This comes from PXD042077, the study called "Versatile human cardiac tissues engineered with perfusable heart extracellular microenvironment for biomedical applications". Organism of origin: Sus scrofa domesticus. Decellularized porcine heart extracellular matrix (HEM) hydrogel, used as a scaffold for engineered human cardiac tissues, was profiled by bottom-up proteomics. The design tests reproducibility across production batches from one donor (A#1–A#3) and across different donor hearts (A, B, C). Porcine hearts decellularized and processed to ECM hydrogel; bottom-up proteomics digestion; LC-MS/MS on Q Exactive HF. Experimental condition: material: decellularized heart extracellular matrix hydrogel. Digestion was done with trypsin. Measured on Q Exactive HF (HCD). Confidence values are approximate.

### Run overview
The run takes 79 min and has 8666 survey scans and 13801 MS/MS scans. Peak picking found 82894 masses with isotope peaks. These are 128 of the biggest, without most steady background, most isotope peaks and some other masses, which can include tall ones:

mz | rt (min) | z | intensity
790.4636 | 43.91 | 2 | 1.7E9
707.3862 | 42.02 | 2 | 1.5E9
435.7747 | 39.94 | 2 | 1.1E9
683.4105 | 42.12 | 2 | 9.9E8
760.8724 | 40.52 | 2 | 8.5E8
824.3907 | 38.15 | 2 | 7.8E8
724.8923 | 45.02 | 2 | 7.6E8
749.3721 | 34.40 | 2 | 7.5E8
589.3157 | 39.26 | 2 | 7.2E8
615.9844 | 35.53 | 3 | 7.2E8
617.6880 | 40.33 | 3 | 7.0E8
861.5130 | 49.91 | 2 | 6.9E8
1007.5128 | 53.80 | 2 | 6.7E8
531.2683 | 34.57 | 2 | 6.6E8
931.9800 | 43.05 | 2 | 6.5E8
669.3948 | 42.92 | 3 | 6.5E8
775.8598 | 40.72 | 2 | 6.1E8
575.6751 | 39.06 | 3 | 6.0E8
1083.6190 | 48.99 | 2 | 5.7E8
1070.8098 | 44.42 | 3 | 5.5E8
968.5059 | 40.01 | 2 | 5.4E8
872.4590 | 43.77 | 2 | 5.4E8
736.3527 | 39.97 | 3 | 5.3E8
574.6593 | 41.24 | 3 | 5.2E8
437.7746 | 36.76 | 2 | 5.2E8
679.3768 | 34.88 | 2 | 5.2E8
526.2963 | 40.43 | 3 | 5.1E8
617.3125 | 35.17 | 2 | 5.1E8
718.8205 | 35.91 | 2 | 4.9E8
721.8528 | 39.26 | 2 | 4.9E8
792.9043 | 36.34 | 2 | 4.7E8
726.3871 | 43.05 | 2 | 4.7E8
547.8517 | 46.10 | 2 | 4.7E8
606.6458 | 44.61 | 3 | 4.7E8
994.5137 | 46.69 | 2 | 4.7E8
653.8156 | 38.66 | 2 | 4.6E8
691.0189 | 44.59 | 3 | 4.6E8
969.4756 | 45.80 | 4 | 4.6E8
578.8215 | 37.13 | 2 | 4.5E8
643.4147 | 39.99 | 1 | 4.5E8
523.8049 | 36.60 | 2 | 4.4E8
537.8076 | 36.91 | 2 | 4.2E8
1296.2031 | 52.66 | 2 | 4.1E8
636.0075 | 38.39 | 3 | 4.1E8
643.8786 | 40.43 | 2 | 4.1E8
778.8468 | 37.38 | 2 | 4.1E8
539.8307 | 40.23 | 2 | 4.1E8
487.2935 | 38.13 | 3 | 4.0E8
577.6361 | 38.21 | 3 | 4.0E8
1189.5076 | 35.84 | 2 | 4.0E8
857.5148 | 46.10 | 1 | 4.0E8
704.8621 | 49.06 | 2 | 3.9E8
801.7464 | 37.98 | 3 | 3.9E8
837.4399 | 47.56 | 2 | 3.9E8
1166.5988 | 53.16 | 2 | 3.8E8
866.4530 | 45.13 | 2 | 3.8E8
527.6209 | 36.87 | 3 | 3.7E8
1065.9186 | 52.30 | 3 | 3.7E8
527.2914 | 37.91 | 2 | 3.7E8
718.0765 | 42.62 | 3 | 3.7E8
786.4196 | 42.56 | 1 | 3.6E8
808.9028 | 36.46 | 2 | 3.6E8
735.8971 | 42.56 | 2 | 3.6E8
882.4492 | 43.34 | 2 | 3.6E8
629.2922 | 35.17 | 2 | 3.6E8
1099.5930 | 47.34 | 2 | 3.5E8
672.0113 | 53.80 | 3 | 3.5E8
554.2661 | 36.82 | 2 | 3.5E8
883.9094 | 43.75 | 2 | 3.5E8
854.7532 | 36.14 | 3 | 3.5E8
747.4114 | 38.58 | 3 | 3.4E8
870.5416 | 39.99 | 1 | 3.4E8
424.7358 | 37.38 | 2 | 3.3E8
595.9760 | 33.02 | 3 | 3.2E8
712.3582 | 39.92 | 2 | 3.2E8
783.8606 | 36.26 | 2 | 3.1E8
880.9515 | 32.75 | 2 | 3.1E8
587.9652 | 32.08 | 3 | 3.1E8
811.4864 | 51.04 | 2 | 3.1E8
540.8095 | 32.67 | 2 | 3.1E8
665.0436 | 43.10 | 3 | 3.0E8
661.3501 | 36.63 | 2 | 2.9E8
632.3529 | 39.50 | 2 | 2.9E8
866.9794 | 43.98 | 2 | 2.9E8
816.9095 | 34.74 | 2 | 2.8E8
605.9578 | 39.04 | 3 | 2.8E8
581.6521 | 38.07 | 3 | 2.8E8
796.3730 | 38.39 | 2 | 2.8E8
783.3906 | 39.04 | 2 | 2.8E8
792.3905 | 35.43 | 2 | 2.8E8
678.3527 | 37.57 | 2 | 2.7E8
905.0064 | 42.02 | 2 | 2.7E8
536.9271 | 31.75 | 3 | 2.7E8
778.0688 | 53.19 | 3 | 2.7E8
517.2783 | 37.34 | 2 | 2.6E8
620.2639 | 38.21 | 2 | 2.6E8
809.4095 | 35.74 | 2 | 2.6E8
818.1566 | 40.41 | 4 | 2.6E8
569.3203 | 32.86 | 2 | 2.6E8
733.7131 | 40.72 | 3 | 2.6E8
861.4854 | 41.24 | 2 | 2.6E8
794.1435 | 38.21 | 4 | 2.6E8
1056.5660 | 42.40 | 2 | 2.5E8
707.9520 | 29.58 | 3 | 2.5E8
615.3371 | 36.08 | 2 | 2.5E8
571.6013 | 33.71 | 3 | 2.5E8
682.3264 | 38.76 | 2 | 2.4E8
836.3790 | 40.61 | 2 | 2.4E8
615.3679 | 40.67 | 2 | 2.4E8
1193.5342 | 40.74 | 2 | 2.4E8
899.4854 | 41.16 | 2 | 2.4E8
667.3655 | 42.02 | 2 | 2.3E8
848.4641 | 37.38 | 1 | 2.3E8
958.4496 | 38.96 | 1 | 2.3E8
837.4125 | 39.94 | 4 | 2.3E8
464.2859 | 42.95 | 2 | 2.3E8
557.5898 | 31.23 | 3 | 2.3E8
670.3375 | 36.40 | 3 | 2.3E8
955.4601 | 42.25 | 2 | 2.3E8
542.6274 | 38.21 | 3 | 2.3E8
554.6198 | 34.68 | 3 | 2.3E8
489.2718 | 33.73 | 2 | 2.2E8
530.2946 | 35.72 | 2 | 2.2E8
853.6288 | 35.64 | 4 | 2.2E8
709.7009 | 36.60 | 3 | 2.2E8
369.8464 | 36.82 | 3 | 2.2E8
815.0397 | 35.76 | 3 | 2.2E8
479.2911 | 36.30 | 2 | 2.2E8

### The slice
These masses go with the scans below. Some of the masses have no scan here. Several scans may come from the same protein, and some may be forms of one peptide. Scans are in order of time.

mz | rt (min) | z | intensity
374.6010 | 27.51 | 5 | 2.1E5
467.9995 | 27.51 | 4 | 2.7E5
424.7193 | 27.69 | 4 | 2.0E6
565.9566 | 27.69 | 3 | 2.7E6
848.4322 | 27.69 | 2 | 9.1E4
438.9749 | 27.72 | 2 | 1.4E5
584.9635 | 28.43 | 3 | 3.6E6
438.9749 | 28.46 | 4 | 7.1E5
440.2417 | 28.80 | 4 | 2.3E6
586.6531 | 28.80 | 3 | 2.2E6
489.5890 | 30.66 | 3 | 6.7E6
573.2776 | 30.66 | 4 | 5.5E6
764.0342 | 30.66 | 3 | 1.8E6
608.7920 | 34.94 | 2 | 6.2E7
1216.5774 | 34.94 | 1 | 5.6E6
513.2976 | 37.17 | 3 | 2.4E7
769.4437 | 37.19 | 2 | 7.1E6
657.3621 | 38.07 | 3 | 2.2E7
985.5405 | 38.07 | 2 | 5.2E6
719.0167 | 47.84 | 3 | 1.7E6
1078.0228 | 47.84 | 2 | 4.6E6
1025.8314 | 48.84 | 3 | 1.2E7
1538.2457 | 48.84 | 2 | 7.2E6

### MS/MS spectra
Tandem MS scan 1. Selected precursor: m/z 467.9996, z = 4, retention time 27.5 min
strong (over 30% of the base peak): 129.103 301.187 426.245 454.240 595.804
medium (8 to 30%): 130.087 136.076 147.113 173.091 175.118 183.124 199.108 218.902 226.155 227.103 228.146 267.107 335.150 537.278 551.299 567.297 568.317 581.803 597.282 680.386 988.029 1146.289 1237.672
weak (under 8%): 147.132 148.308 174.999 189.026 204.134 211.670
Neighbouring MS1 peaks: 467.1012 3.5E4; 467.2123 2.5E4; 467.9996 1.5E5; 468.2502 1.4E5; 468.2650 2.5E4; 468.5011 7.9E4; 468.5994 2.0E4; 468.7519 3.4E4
Best hit: RAPEPKPEFHIHEPGK [99%]
Source protein: Titin (A0A8D0P1X1)
Peak assignments: b(4) (454.240) | y(1)-H2O (129.103) | y(3) (301.187) | y(10)++ (595.804) | a(4) (426.245) | b(2) (228.146) | y(6) (680.386) | y(5) (567.297) | b(5) (551.299) | internal-PK (226.155) | internal-PE (227.103) | y(1) (147.113) | internal-PE-CO (199.108) | internal-HE (267.107) | y(1)-NH3 (130.087) | y(2) (204.134)

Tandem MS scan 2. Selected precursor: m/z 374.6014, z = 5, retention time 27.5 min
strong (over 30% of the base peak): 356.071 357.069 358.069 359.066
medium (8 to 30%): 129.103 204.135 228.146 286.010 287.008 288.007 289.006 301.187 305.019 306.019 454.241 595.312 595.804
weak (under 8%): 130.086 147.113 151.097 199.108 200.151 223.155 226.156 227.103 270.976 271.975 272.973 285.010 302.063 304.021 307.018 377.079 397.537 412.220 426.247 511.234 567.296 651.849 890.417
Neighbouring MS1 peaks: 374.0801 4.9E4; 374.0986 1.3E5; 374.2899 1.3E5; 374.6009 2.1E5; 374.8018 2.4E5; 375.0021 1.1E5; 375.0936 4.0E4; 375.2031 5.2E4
Same neutral mass as scan 1, at another charge and at about the same time. The peaks in common include that scan's b(2), b(4), y(1), y(2), y(3), y(5) and y(10)++.
Best hit: RAPEPKPEFHIHEPGK [99%]
Source protein: Titin (A0A8D0P1X1)
Peak assignments: b(2) (228.146) | y(1)-H2O (129.103) | y(3) (301.187) | b(4) (454.241) | y(10)++ (595.804) | y(2) (204.135) | b(10)++ (595.312) | b(11)++ (651.849) | a(4) (426.247) | a(2) (200.151) | y(1)-NH3 (130.086) | y(3)++ (151.097) | y(4)-H2O (412.220) | y(1) (147.113) | y(10)+++ (397.537) | internal-PEFH (511.234) | y(5) (567.296)

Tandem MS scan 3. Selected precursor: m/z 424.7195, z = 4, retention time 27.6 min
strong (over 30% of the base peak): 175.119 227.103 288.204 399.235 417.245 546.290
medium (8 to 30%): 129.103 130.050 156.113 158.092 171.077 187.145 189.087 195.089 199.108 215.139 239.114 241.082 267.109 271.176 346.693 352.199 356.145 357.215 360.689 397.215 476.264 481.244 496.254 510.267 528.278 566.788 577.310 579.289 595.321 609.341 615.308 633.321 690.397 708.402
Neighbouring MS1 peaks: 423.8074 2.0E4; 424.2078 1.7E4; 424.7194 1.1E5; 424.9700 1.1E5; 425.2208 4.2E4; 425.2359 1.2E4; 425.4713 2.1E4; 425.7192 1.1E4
Best hit: ITHEKVPEESEELR [99%]
Source protein: Titin (A0A8D0P1X1)
Peak assignments: y(2) (288.204) | y(3) (417.245) | y(1) (175.119) | internal-PE (227.103) | y(3)-H2O (399.235) | y(4) (546.290) | internal-PE-CO (199.108) | internal-PEE (356.145) | y(4)-H2O (528.278) | internal-TH (239.114) | y(5) (633.321) | y(1)-NH3 (158.092) | internal-HE (267.109) | internal-THEK (496.254) | y(2)-NH3 (271.176) | b(6) (708.402) | a(2) (187.145) | b(4) (481.244) | b(2) (215.139) | b(6)-H2O (690.397) | b(3) (352.199) | internal-EKV (357.215) | b(10)-H2O++ (566.788) | b(5) (609.341) | y(5)-H2O (615.308)

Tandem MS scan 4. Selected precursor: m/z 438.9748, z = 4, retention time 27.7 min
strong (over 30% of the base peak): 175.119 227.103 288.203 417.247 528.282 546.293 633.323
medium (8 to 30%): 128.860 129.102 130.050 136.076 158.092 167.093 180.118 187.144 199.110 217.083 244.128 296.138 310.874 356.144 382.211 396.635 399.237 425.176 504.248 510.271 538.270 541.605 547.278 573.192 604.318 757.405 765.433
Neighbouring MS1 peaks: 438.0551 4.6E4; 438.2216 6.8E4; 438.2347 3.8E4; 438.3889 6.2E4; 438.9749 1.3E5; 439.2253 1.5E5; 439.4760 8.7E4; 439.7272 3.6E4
Against scan 3, the neutral mass is about 57.02 Da heavier. Recurring here: scan 3's y(1), y(2), y(3), y(4) and y(5). Moved by the same mass: scan 3's b(4) to 538.270, b(6) to 765.433.
Best hit: (cam)-ITHEKVPEESEELR [70%]
Source protein: Titin (A0A8D0P1X1), if the peptide is right
Peak assignments: y(2) (288.203) | y(3) (417.247) | y(1) (175.119) | internal-PE (227.103) | y(4) (546.293) | y(5) (633.323) | y(4)-H2O (528.282) | a(4) (510.271) | y(3)-H2O (399.237) | internal-PE-CO (199.110) | y(1)-NH3 (158.092) | b(6) (765.433) | b(4) (538.270) | internal-PEE (356.144) | internal-ES (217.083)

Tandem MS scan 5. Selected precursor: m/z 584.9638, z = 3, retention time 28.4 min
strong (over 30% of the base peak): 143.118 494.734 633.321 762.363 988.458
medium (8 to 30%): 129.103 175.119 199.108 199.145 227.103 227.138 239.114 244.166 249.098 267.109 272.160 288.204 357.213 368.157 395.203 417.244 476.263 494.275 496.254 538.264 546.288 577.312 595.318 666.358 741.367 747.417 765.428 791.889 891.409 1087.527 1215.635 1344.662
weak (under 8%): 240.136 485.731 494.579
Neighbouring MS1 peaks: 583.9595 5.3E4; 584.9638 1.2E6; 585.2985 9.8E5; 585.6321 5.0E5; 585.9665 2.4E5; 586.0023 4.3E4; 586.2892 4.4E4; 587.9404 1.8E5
Compared with scan 3, this peptide measures about 57.02 Da heavier. Recurring here: that scan's y(1), y(2), y(3), y(4) and y(5). Shifted by that mass: scan 3's b(2) to 272.160, b(4) to 538.264, b(5) to 666.358, b(6) to 765.428.
Best hit: (cam)-ITHEKVPEESEELR [90%]
Source protein: Titin (A0A8D0P1X1)
Peak assignments: y(8) (988.458) | a(1) (143.118) | y(6) (762.363) | y(5) (633.321) | y(8)++ (494.734) | y(7) (891.409) | y(2) (288.204) | internal-TH (239.114) | internal-HE (267.109) | y(12)++ (741.367) | y(9) (1087.527) | b(5) (666.358) | b(6)-H2O (747.417) | internal-PE (227.103) | y(10) (1215.635) | y(1) (175.119) | internal-PE-CO (199.108) | b(4) (538.264) | internal-THE (368.157) | a(2) (244.166) | y(4) (546.288) | internal-HE-H2O (249.098) | b(6) (765.428) | y(3) (417.244) | internal-EKV (357.213) | y(13)++ (791.889) | internal-HEKV (494.275) | internal-THEK (496.254) | internal-HEK (395.203) | y(11) (1344.662) | b(2) (272.160) | y(8)-H2O++ (485.731) | y(12)+++ (494.579)

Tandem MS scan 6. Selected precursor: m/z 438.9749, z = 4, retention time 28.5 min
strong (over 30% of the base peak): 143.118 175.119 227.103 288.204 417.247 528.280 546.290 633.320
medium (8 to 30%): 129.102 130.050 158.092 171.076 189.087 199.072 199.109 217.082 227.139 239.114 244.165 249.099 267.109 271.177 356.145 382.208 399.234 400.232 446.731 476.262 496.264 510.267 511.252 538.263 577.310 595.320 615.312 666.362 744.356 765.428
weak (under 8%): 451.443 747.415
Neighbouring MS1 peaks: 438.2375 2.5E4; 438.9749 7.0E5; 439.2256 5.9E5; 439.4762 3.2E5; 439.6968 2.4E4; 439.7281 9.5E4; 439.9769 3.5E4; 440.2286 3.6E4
The same neutral mass as scan 5, at another charge and at about the same time. Recurring here: scan 5's b(4), b(5), b(6), y(1), y(2), y(3), y(4) and y(5).
Best hit: (cam)-ITHEKVPEESEELR [70%]
Source protein: Titin (A0A8D0P1X1), if the peptide is right
Peak assignments: y(2) (288.204) | y(3) (417.247) | a(1) (143.118) | y(1) (175.119) | y(4) (546.290) | y(5) (633.320) | internal-PE (227.103) | y(4)-H2O (528.280) | internal-PEE (356.145) | internal-PE-CO (199.109) | b(4) (538.263) | y(3)-H2O (399.234) | internal-TH (239.114) | y(1)-NH3 (158.092) | y(2)-NH3 (271.177) | a(4) (510.267) | b(6) (765.428) | internal-ES-CO (189.087) | internal-ES-H2O (199.072) | y(5)-H2O (615.312) | b(8)++ (496.264) | internal-ES (217.082) | internal-HE (267.109) | a(2) (244.165) | b(5) (666.362) | internal-HE-H2O (249.099) | y(6)-H2O (744.356) | b(6)-H2O (747.415)

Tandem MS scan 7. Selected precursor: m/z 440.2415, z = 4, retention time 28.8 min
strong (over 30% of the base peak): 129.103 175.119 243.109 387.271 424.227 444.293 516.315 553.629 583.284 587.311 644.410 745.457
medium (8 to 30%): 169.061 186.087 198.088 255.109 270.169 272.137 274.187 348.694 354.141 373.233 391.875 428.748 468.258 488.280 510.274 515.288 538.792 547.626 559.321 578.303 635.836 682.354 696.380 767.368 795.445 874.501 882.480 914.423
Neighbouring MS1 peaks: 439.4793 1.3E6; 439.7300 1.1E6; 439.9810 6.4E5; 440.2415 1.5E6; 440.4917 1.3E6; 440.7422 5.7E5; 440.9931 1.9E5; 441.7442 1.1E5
Best hit: VDRPVDTTETKEIVR [98%]
Source protein: Titin (A0A8D0P1X1)
Peak assignments: y(4) (516.315) | y(10)-H2O++ (587.311) | y(14)+++ (553.629) | y(6) (745.457) | y(1) (175.119) | y(5) (644.410) | y(3) (387.271) | b(4) (468.258) | y(6)++ (373.233) | y(7) (874.501) | y(13)+++ (515.288) | b(6) (682.354) | y(7)-H2O++ (428.748) | y(8)++ (488.280) | internal-DR (272.137) | y(2) (274.187)
Further peaks fit a co-eluting peptide: EGGQLPPGHSVHDGVLR/4 at m/z 439.48, with y(4) (444.293) | y(5) (559.321) | y(6) (696.380) | y(7) (795.445) | y(8) (882.480)

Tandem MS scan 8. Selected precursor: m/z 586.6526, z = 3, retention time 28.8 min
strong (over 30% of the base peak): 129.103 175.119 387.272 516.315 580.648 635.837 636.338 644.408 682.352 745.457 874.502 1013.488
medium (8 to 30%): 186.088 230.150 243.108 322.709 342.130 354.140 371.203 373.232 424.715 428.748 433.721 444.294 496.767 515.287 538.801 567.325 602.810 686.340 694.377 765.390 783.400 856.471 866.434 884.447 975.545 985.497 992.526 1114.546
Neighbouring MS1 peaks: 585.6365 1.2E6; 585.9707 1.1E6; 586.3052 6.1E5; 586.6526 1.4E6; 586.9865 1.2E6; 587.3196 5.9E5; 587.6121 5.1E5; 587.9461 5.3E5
The same neutral mass as scan 7, at another charge and at about the same time. The peaks in common include scan 7's y(1), y(3), y(4), y(5), y(6), y(6)++, y(7) and y(13)+++.
Best hit: VDRPVDTTETKEIVR [99%]
Source protein: Titin (A0A8D0P1X1)
Peak assignments: y(4) (516.315) | b(6) (682.352) | y(6) (745.457) | y(5) (644.408) | y(7) (874.502) | b(9) (1013.488) | y(1) (175.119) | precursor-H2O+++ (580.648) | y(3) (387.272) | b(7) (783.400) | y(6)++ (373.232) | y(9)++ (538.801) | b(3) (371.203) | b(8) (884.447) | b(8)-H2O (866.434) | y(13)+++ (515.287) | y(5)++ (322.709) | y(7)-H2O++ (428.748) | a(9) (985.497) | b(10) (1114.546) | b(7)-H2O (765.390) | y(8) (975.545) | b(8)-H2O++ (433.721) | b(12)++ (686.340) | y(12)++ (694.377) | internal-TK (230.150) | b(5) (567.325)

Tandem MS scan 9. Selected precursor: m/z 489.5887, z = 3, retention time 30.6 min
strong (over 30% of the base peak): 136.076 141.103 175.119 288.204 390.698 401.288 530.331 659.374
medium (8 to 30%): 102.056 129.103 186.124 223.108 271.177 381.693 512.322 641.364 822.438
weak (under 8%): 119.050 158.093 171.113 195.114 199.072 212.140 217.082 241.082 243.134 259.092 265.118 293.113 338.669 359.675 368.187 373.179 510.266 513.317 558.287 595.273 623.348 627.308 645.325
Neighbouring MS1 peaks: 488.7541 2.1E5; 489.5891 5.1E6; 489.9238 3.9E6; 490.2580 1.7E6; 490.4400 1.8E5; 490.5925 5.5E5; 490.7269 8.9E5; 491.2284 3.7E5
Best hit: (cam)-KKDESYEELLR [70%]
Source protein: Titin (A0A8D0P1X1), if the peptide is right
Peak assignments: imm. Y (136.076) | y(4) (530.331) | y(5) (659.374) | y(1) (175.119) | y(3) (401.288) | y(2) (288.204) | imm. E (102.056) | y(5)-H2O (641.364) | y(2)-NH3 (271.177) | y(6) (822.438) | y(4)-H2O (512.322) | b(1) (186.124) | b(5) (645.325) | internal-YE-CO (265.118) | y(1)-NH3 (158.093) | internal-EE (259.092) | internal-YE (293.113) | b(4) (558.287) | internal-EL (243.134) | internal-ES-H2O (199.072) | internal-ES (217.082) | internal-EE-H2O (241.082) | b(5)-H2O (627.308)

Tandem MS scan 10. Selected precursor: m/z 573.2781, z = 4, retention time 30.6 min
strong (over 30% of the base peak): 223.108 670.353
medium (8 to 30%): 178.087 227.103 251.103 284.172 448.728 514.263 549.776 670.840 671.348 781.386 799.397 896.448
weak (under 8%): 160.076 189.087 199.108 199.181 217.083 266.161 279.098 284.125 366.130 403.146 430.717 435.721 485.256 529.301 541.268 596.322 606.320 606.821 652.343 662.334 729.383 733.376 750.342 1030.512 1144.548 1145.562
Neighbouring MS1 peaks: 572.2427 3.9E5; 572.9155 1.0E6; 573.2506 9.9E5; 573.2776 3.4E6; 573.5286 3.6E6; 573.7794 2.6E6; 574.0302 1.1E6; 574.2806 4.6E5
Best hit: SYDTGEVKVTAENPEGVTEHK [90%]
Source protein: Titin (A0A8D0P1X1)
Peak assignments: a(2) (223.108) | y(6) (670.353) | y(8) (896.448) | y(8)++ (448.728) | b(2) (251.103) | y(2) (284.172) | y(4) (514.263) | y(7) (799.397) | internal-PE (227.103) | y(7)-H2O (781.386) | internal-DT-CO (189.087) | y(2)-H2O (266.161) | internal-PE-CO (199.108) | internal-DTGE (403.146) | internal-DT (217.083) | internal-PEG (284.125) | b(3) (366.130) | y(6)-H2O (652.343) | internal-YD (279.098)

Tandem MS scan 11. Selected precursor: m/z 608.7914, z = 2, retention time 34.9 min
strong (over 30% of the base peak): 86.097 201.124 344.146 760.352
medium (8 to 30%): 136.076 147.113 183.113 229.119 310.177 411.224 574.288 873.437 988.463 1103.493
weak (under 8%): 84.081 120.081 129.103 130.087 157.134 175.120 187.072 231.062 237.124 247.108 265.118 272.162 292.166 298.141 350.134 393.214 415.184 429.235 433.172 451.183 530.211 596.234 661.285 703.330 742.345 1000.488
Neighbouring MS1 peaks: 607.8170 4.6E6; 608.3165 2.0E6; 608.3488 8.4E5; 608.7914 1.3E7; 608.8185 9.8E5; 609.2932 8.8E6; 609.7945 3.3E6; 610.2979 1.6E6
Best hit: LDDIGEYTYK [99%]
Source protein: Titin (A0A8D0P1X1)
Peak assignments: imm. L/I (86.097) | b(3) (344.146) | a(2) (201.124) | y(6) (760.352) | b(2) (229.119) | y(3) (411.224) | y(2) (310.177) | imm. Y (136.076) | y(8) (988.463) | y(4) (574.288) | y(1) (147.113) | y(7) (873.437) | y(9) (1103.493) | y(1)-H2O (129.103) | internal-GEY (350.134) | internal-YT-CO (237.124) | internal-YT (265.118) | y(5) (703.330) | y(1)-NH3 (130.087) | internal-GEYT (451.183) | internal-YT-H2O (247.108) | imm. K-NH3 (84.081) | internal-GE (187.072) | y(3)-H2O (393.214) | y(6)-H2O (742.345) | internal-DD (231.062) | internal-DIGE (415.184) | y(2)-H2O (292.166)

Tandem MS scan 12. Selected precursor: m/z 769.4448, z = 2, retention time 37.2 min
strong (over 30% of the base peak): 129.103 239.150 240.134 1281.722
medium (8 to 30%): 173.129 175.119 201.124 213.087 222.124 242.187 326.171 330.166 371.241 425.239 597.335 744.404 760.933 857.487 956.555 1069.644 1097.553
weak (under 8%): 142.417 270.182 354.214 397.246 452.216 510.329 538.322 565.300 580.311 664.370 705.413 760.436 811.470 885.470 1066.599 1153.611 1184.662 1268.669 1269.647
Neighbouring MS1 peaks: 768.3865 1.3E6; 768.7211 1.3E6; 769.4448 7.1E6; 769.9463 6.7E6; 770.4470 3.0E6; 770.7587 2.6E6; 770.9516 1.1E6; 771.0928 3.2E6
Best hit: QKPDIVLFPEPVR [99%]
Source protein: Titin (A0A8D0P1X1)
Peak assignments: y(11) (1281.722) | b(2)-H2O (239.150) | b(2)-NH3 (240.134) | y(7) (857.487) | y(5) (597.335) | y(6) (744.404) | y(8) (956.555) | internal-PDI (326.171) | y(9) (1069.644) | internal-PD (213.087) | y(3) (371.241) | precursor-NH3++ (760.933) | internal-PDIV (425.239) | y(1) (175.119) | precursor-H2O++ (760.436) | internal-PDIVL (538.322) | y(10) (1184.662) | b(3) (354.214) | b(4)-NH3 (452.216) | b(5)-NH3 (565.300) | y(5)-NH3 (580.311) | b(6)-NH3 (664.370) | y(12)++ (705.413)

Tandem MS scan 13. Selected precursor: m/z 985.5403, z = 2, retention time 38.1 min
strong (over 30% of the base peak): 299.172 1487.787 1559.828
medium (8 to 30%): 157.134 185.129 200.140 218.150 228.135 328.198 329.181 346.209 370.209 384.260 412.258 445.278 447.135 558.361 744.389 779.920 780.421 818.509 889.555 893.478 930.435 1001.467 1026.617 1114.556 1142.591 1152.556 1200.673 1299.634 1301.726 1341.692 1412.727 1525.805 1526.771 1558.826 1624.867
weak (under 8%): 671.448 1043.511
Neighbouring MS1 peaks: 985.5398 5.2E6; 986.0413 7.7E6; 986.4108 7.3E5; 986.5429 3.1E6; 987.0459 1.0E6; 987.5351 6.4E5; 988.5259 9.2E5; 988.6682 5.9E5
Best hit: AINIAGETSSHAFLLVQAK [99%]
Source protein: Titin (A0A8D0P1X1)
Peak assignments: b(3) (299.172) | y(14) (1487.787) | y(15) M+1 (1559.828) | y(15) (1558.826) | internal-IN (228.135) | y(2)-H2O (200.140) | b(2) (185.129) | a(2) (157.134) | a(4) (384.260) | y(4) (445.278) | y(12) (1301.726) | b(4) (412.258) | y(3) (346.209) | b(14) (1412.727) | y(2) (218.150) | y(5) (558.361) | y(14)++ (744.389) | y(3)-NH3 (329.181) | y(11) (1200.673) | y(3)-H2O (328.198) | b(13) (1299.634) | y(7) (818.509) | y(8) (889.555) | b(15) (1525.805) | y(15)++ M+1 (780.421) | y(9) (1026.617) | y(15)++ (779.920) | y(17)++ (893.478) | b(12) (1152.556) | b(16) (1624.867) | y(6) (671.448)

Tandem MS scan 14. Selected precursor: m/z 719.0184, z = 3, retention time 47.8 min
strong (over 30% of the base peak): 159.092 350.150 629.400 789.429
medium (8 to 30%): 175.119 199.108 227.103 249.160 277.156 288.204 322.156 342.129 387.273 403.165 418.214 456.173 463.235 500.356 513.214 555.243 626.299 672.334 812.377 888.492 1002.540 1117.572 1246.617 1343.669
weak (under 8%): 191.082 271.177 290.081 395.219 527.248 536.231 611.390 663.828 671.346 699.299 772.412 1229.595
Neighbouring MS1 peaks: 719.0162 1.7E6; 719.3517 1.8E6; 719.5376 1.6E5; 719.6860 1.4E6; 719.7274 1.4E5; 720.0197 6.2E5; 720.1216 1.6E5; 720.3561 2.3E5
Best hit: IYWYWPEDNVC(cam)ELVIR [99%]
Source protein: Titin (A0A8D0P1X1)
Peak assignments: y(6) (789.429) | imm. W (159.092) | y(5) (629.400) | internal-YW (350.150) | y(4) (500.356) | b(3) (463.235) | a(2) (249.160) | internal-YW-CO (322.156) | y(1) (175.119) | internal-PEDN (456.173) | y(9) (1117.572) | internal-PED (342.129) | b(2) (277.156) | y(7) (888.492) | y(11) (1343.669) | y(3) (387.273) | internal-PEDNV (555.243) | y(2) (288.204) | internal-PE (227.103) | y(10) (1246.617) | y(11)++ (672.334) | internal-YWY (513.214) | y(8) (1002.540) | internal-PE-CO (199.108) | b(4) (626.299) | internal-C(cam)EL (403.165) | b(5) (812.377) | internal-C(cam)E (290.081) | internal-WYW (536.231) | y(2)-NH3 (271.177) | y(11)-NH3++ (663.828) | y(6)-NH3 (772.412) | y(6)++ (395.219) | y(10)-NH3 (1229.595) | internal-YWYW (699.299) | y(5)-H2O (611.390)

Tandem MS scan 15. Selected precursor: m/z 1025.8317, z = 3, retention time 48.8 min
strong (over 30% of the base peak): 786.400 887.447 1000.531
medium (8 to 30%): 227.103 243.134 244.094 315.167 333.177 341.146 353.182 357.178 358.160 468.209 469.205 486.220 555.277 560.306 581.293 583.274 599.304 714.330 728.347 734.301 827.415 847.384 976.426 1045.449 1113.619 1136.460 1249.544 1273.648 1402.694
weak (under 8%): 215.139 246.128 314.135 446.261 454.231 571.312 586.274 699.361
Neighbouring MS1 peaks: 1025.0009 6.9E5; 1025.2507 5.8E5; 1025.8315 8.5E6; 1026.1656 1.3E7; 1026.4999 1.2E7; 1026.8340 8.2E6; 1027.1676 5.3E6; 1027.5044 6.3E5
Best hit: ELQDIEVPESFSGELEC(cam)IITPENIEGK [99%]
Source protein: Titin (A0A8D0P1X1)
Peak assignments: y(7) (786.400) | y(8) (887.447) | y(9) (1000.531) | b(4)-H2O (468.209) | b(7) (827.415) | b(6) (728.347) | b(4) (486.220) | y(11) (1273.648) | b(5) (599.304) | y(10) (1113.619) | internal-PEN (341.146) | b(3)-H2O (353.182) | internal-DIE (358.160) | internal-LQD (357.178) | internal-PENIE (583.274) | y(5) (560.306) | internal-PE (227.103) | b(5)-H2O (581.293) | y(3) (333.177) | y(3)-H2O (315.167) | y(12) (1402.694) | b(2) (243.134) | internal-QD (244.094) | internal-PENI (454.231) | internal-PES (314.135) | a(5) (571.312) | y(4) (446.261) | a(2) (215.139)

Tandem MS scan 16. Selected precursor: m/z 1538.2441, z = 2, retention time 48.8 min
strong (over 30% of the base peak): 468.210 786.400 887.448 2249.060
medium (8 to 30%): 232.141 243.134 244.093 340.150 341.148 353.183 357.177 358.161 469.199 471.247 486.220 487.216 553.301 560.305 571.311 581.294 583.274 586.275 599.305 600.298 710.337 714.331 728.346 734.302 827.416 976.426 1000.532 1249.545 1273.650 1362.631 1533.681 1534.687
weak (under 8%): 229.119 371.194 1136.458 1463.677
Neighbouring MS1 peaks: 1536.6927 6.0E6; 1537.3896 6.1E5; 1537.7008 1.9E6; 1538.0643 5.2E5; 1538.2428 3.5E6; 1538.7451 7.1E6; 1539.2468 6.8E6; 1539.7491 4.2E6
Same neutral mass as scan 15, in a different charge state and at about the same time. The peaks in common include scan 15's b(5), b(6), b(7), y(5), y(7), y(8), y(9) and y(11).
Best hit: ELQDIEVPESFSGELEC(cam)IITPENIEGK [90%]
Source protein: Titin (A0A8D0P1X1)
Peak assignments: y(7) (786.400) | y(8) (887.448) | y(20) (2249.060) | b(4)-H2O (468.210) | b(4) (486.220) | b(6) (728.346) | y(9) (1000.532) | b(5) (599.305) | b(7) (827.416) | internal-DIE (358.161) | internal-LQD (357.177) | b(3)-H2O (353.183) | b(5)-H2O (581.294) | internal-QD (244.093) | y(5) (560.305) | y(11) (1273.650) | a(5) (571.311) | b(2) (243.134) | internal-DIE-H2O (340.150) | b(6)-H2O (710.337) | internal-PENIE (583.274) | internal-PEN (341.148) | internal-DI (229.119) | b(3) (371.194)

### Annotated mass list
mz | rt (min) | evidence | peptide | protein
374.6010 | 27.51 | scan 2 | RAPEPKPEFHIHEPGK | Titin (A0A8D0P1X1)
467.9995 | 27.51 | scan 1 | RAPEPKPEFHIHEPGK | Titin (A0A8D0P1X1)
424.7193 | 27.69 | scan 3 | ITHEKVPEESEELR | Titin (A0A8D0P1X1)
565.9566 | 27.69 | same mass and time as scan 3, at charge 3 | ITHEKVPEESEELR | Titin (A0A8D0P1X1)
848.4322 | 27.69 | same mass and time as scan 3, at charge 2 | ITHEKVPEESEELR | Titin (A0A8D0P1X1)
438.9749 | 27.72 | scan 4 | (cam)-ITHEKVPEESEELR (uncertain) | Titin (A0A8D0P1X1), if the peptide is right
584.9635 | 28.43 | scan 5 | (cam)-ITHEKVPEESEELR | Titin (A0A8D0P1X1)
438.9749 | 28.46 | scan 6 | (cam)-ITHEKVPEESEELR (uncertain) | Titin (A0A8D0P1X1), if the peptide is right
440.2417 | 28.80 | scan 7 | VDRPVDTTETKEIVR | Titin (A0A8D0P1X1)
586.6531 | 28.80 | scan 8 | VDRPVDTTETKEIVR | Titin (A0A8D0P1X1)
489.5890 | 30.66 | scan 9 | (cam)-KKDESYEELLR (uncertain) | Titin (A0A8D0P1X1), if the peptide is right
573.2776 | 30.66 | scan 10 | SYDTGEVKVTAENPEGVTEHK | Titin (A0A8D0P1X1)
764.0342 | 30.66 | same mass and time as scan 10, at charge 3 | SYDTGEVKVTAENPEGVTEHK | Titin (A0A8D0P1X1)
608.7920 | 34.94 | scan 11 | LDDIGEYTYK | Titin (A0A8D0P1X1)
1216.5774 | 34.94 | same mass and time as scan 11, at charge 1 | LDDIGEYTYK | Titin (A0A8D0P1X1)
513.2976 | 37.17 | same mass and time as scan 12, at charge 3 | QKPDIVLFPEPVR | Titin (A0A8D0P1X1)
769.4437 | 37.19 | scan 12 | QKPDIVLFPEPVR | Titin (A0A8D0P1X1)
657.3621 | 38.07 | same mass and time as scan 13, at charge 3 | AINIAGETSSHAFLLVQAK | Titin (A0A8D0P1X1)
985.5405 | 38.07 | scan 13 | AINIAGETSSHAFLLVQAK | Titin (A0A8D0P1X1)
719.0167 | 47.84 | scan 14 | IYWYWPEDNVC(cam)ELVIR | Titin (A0A8D0P1X1)
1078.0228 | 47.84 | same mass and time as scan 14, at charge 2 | IYWYWPEDNVC(cam)ELVIR | Titin (A0A8D0P1X1)
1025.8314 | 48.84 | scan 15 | ELQDIEVPESFSGELEC(cam)IITPENIEGK | Titin (A0A8D0P1X1)
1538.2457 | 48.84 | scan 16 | ELQDIEVPESFSGELEC(cam)IITPENIEGK | Titin (A0A8D0P1X1)

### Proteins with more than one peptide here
- Scans 1, 2, 3, 5, 7, 8, 10, 11, 12, 13, 14, 15 and 16: 9 peptides of Titin (A0A8D0P1X1). These scans cover residues 1789-1801, 1854-1874, 1891-1906, 1914-1928, 1935-1948, 2074-2089, 2103-2121, 2222-2248 and 2633-2642 of its 27034 residues. Scans 4, 6 and 9 may belong here too.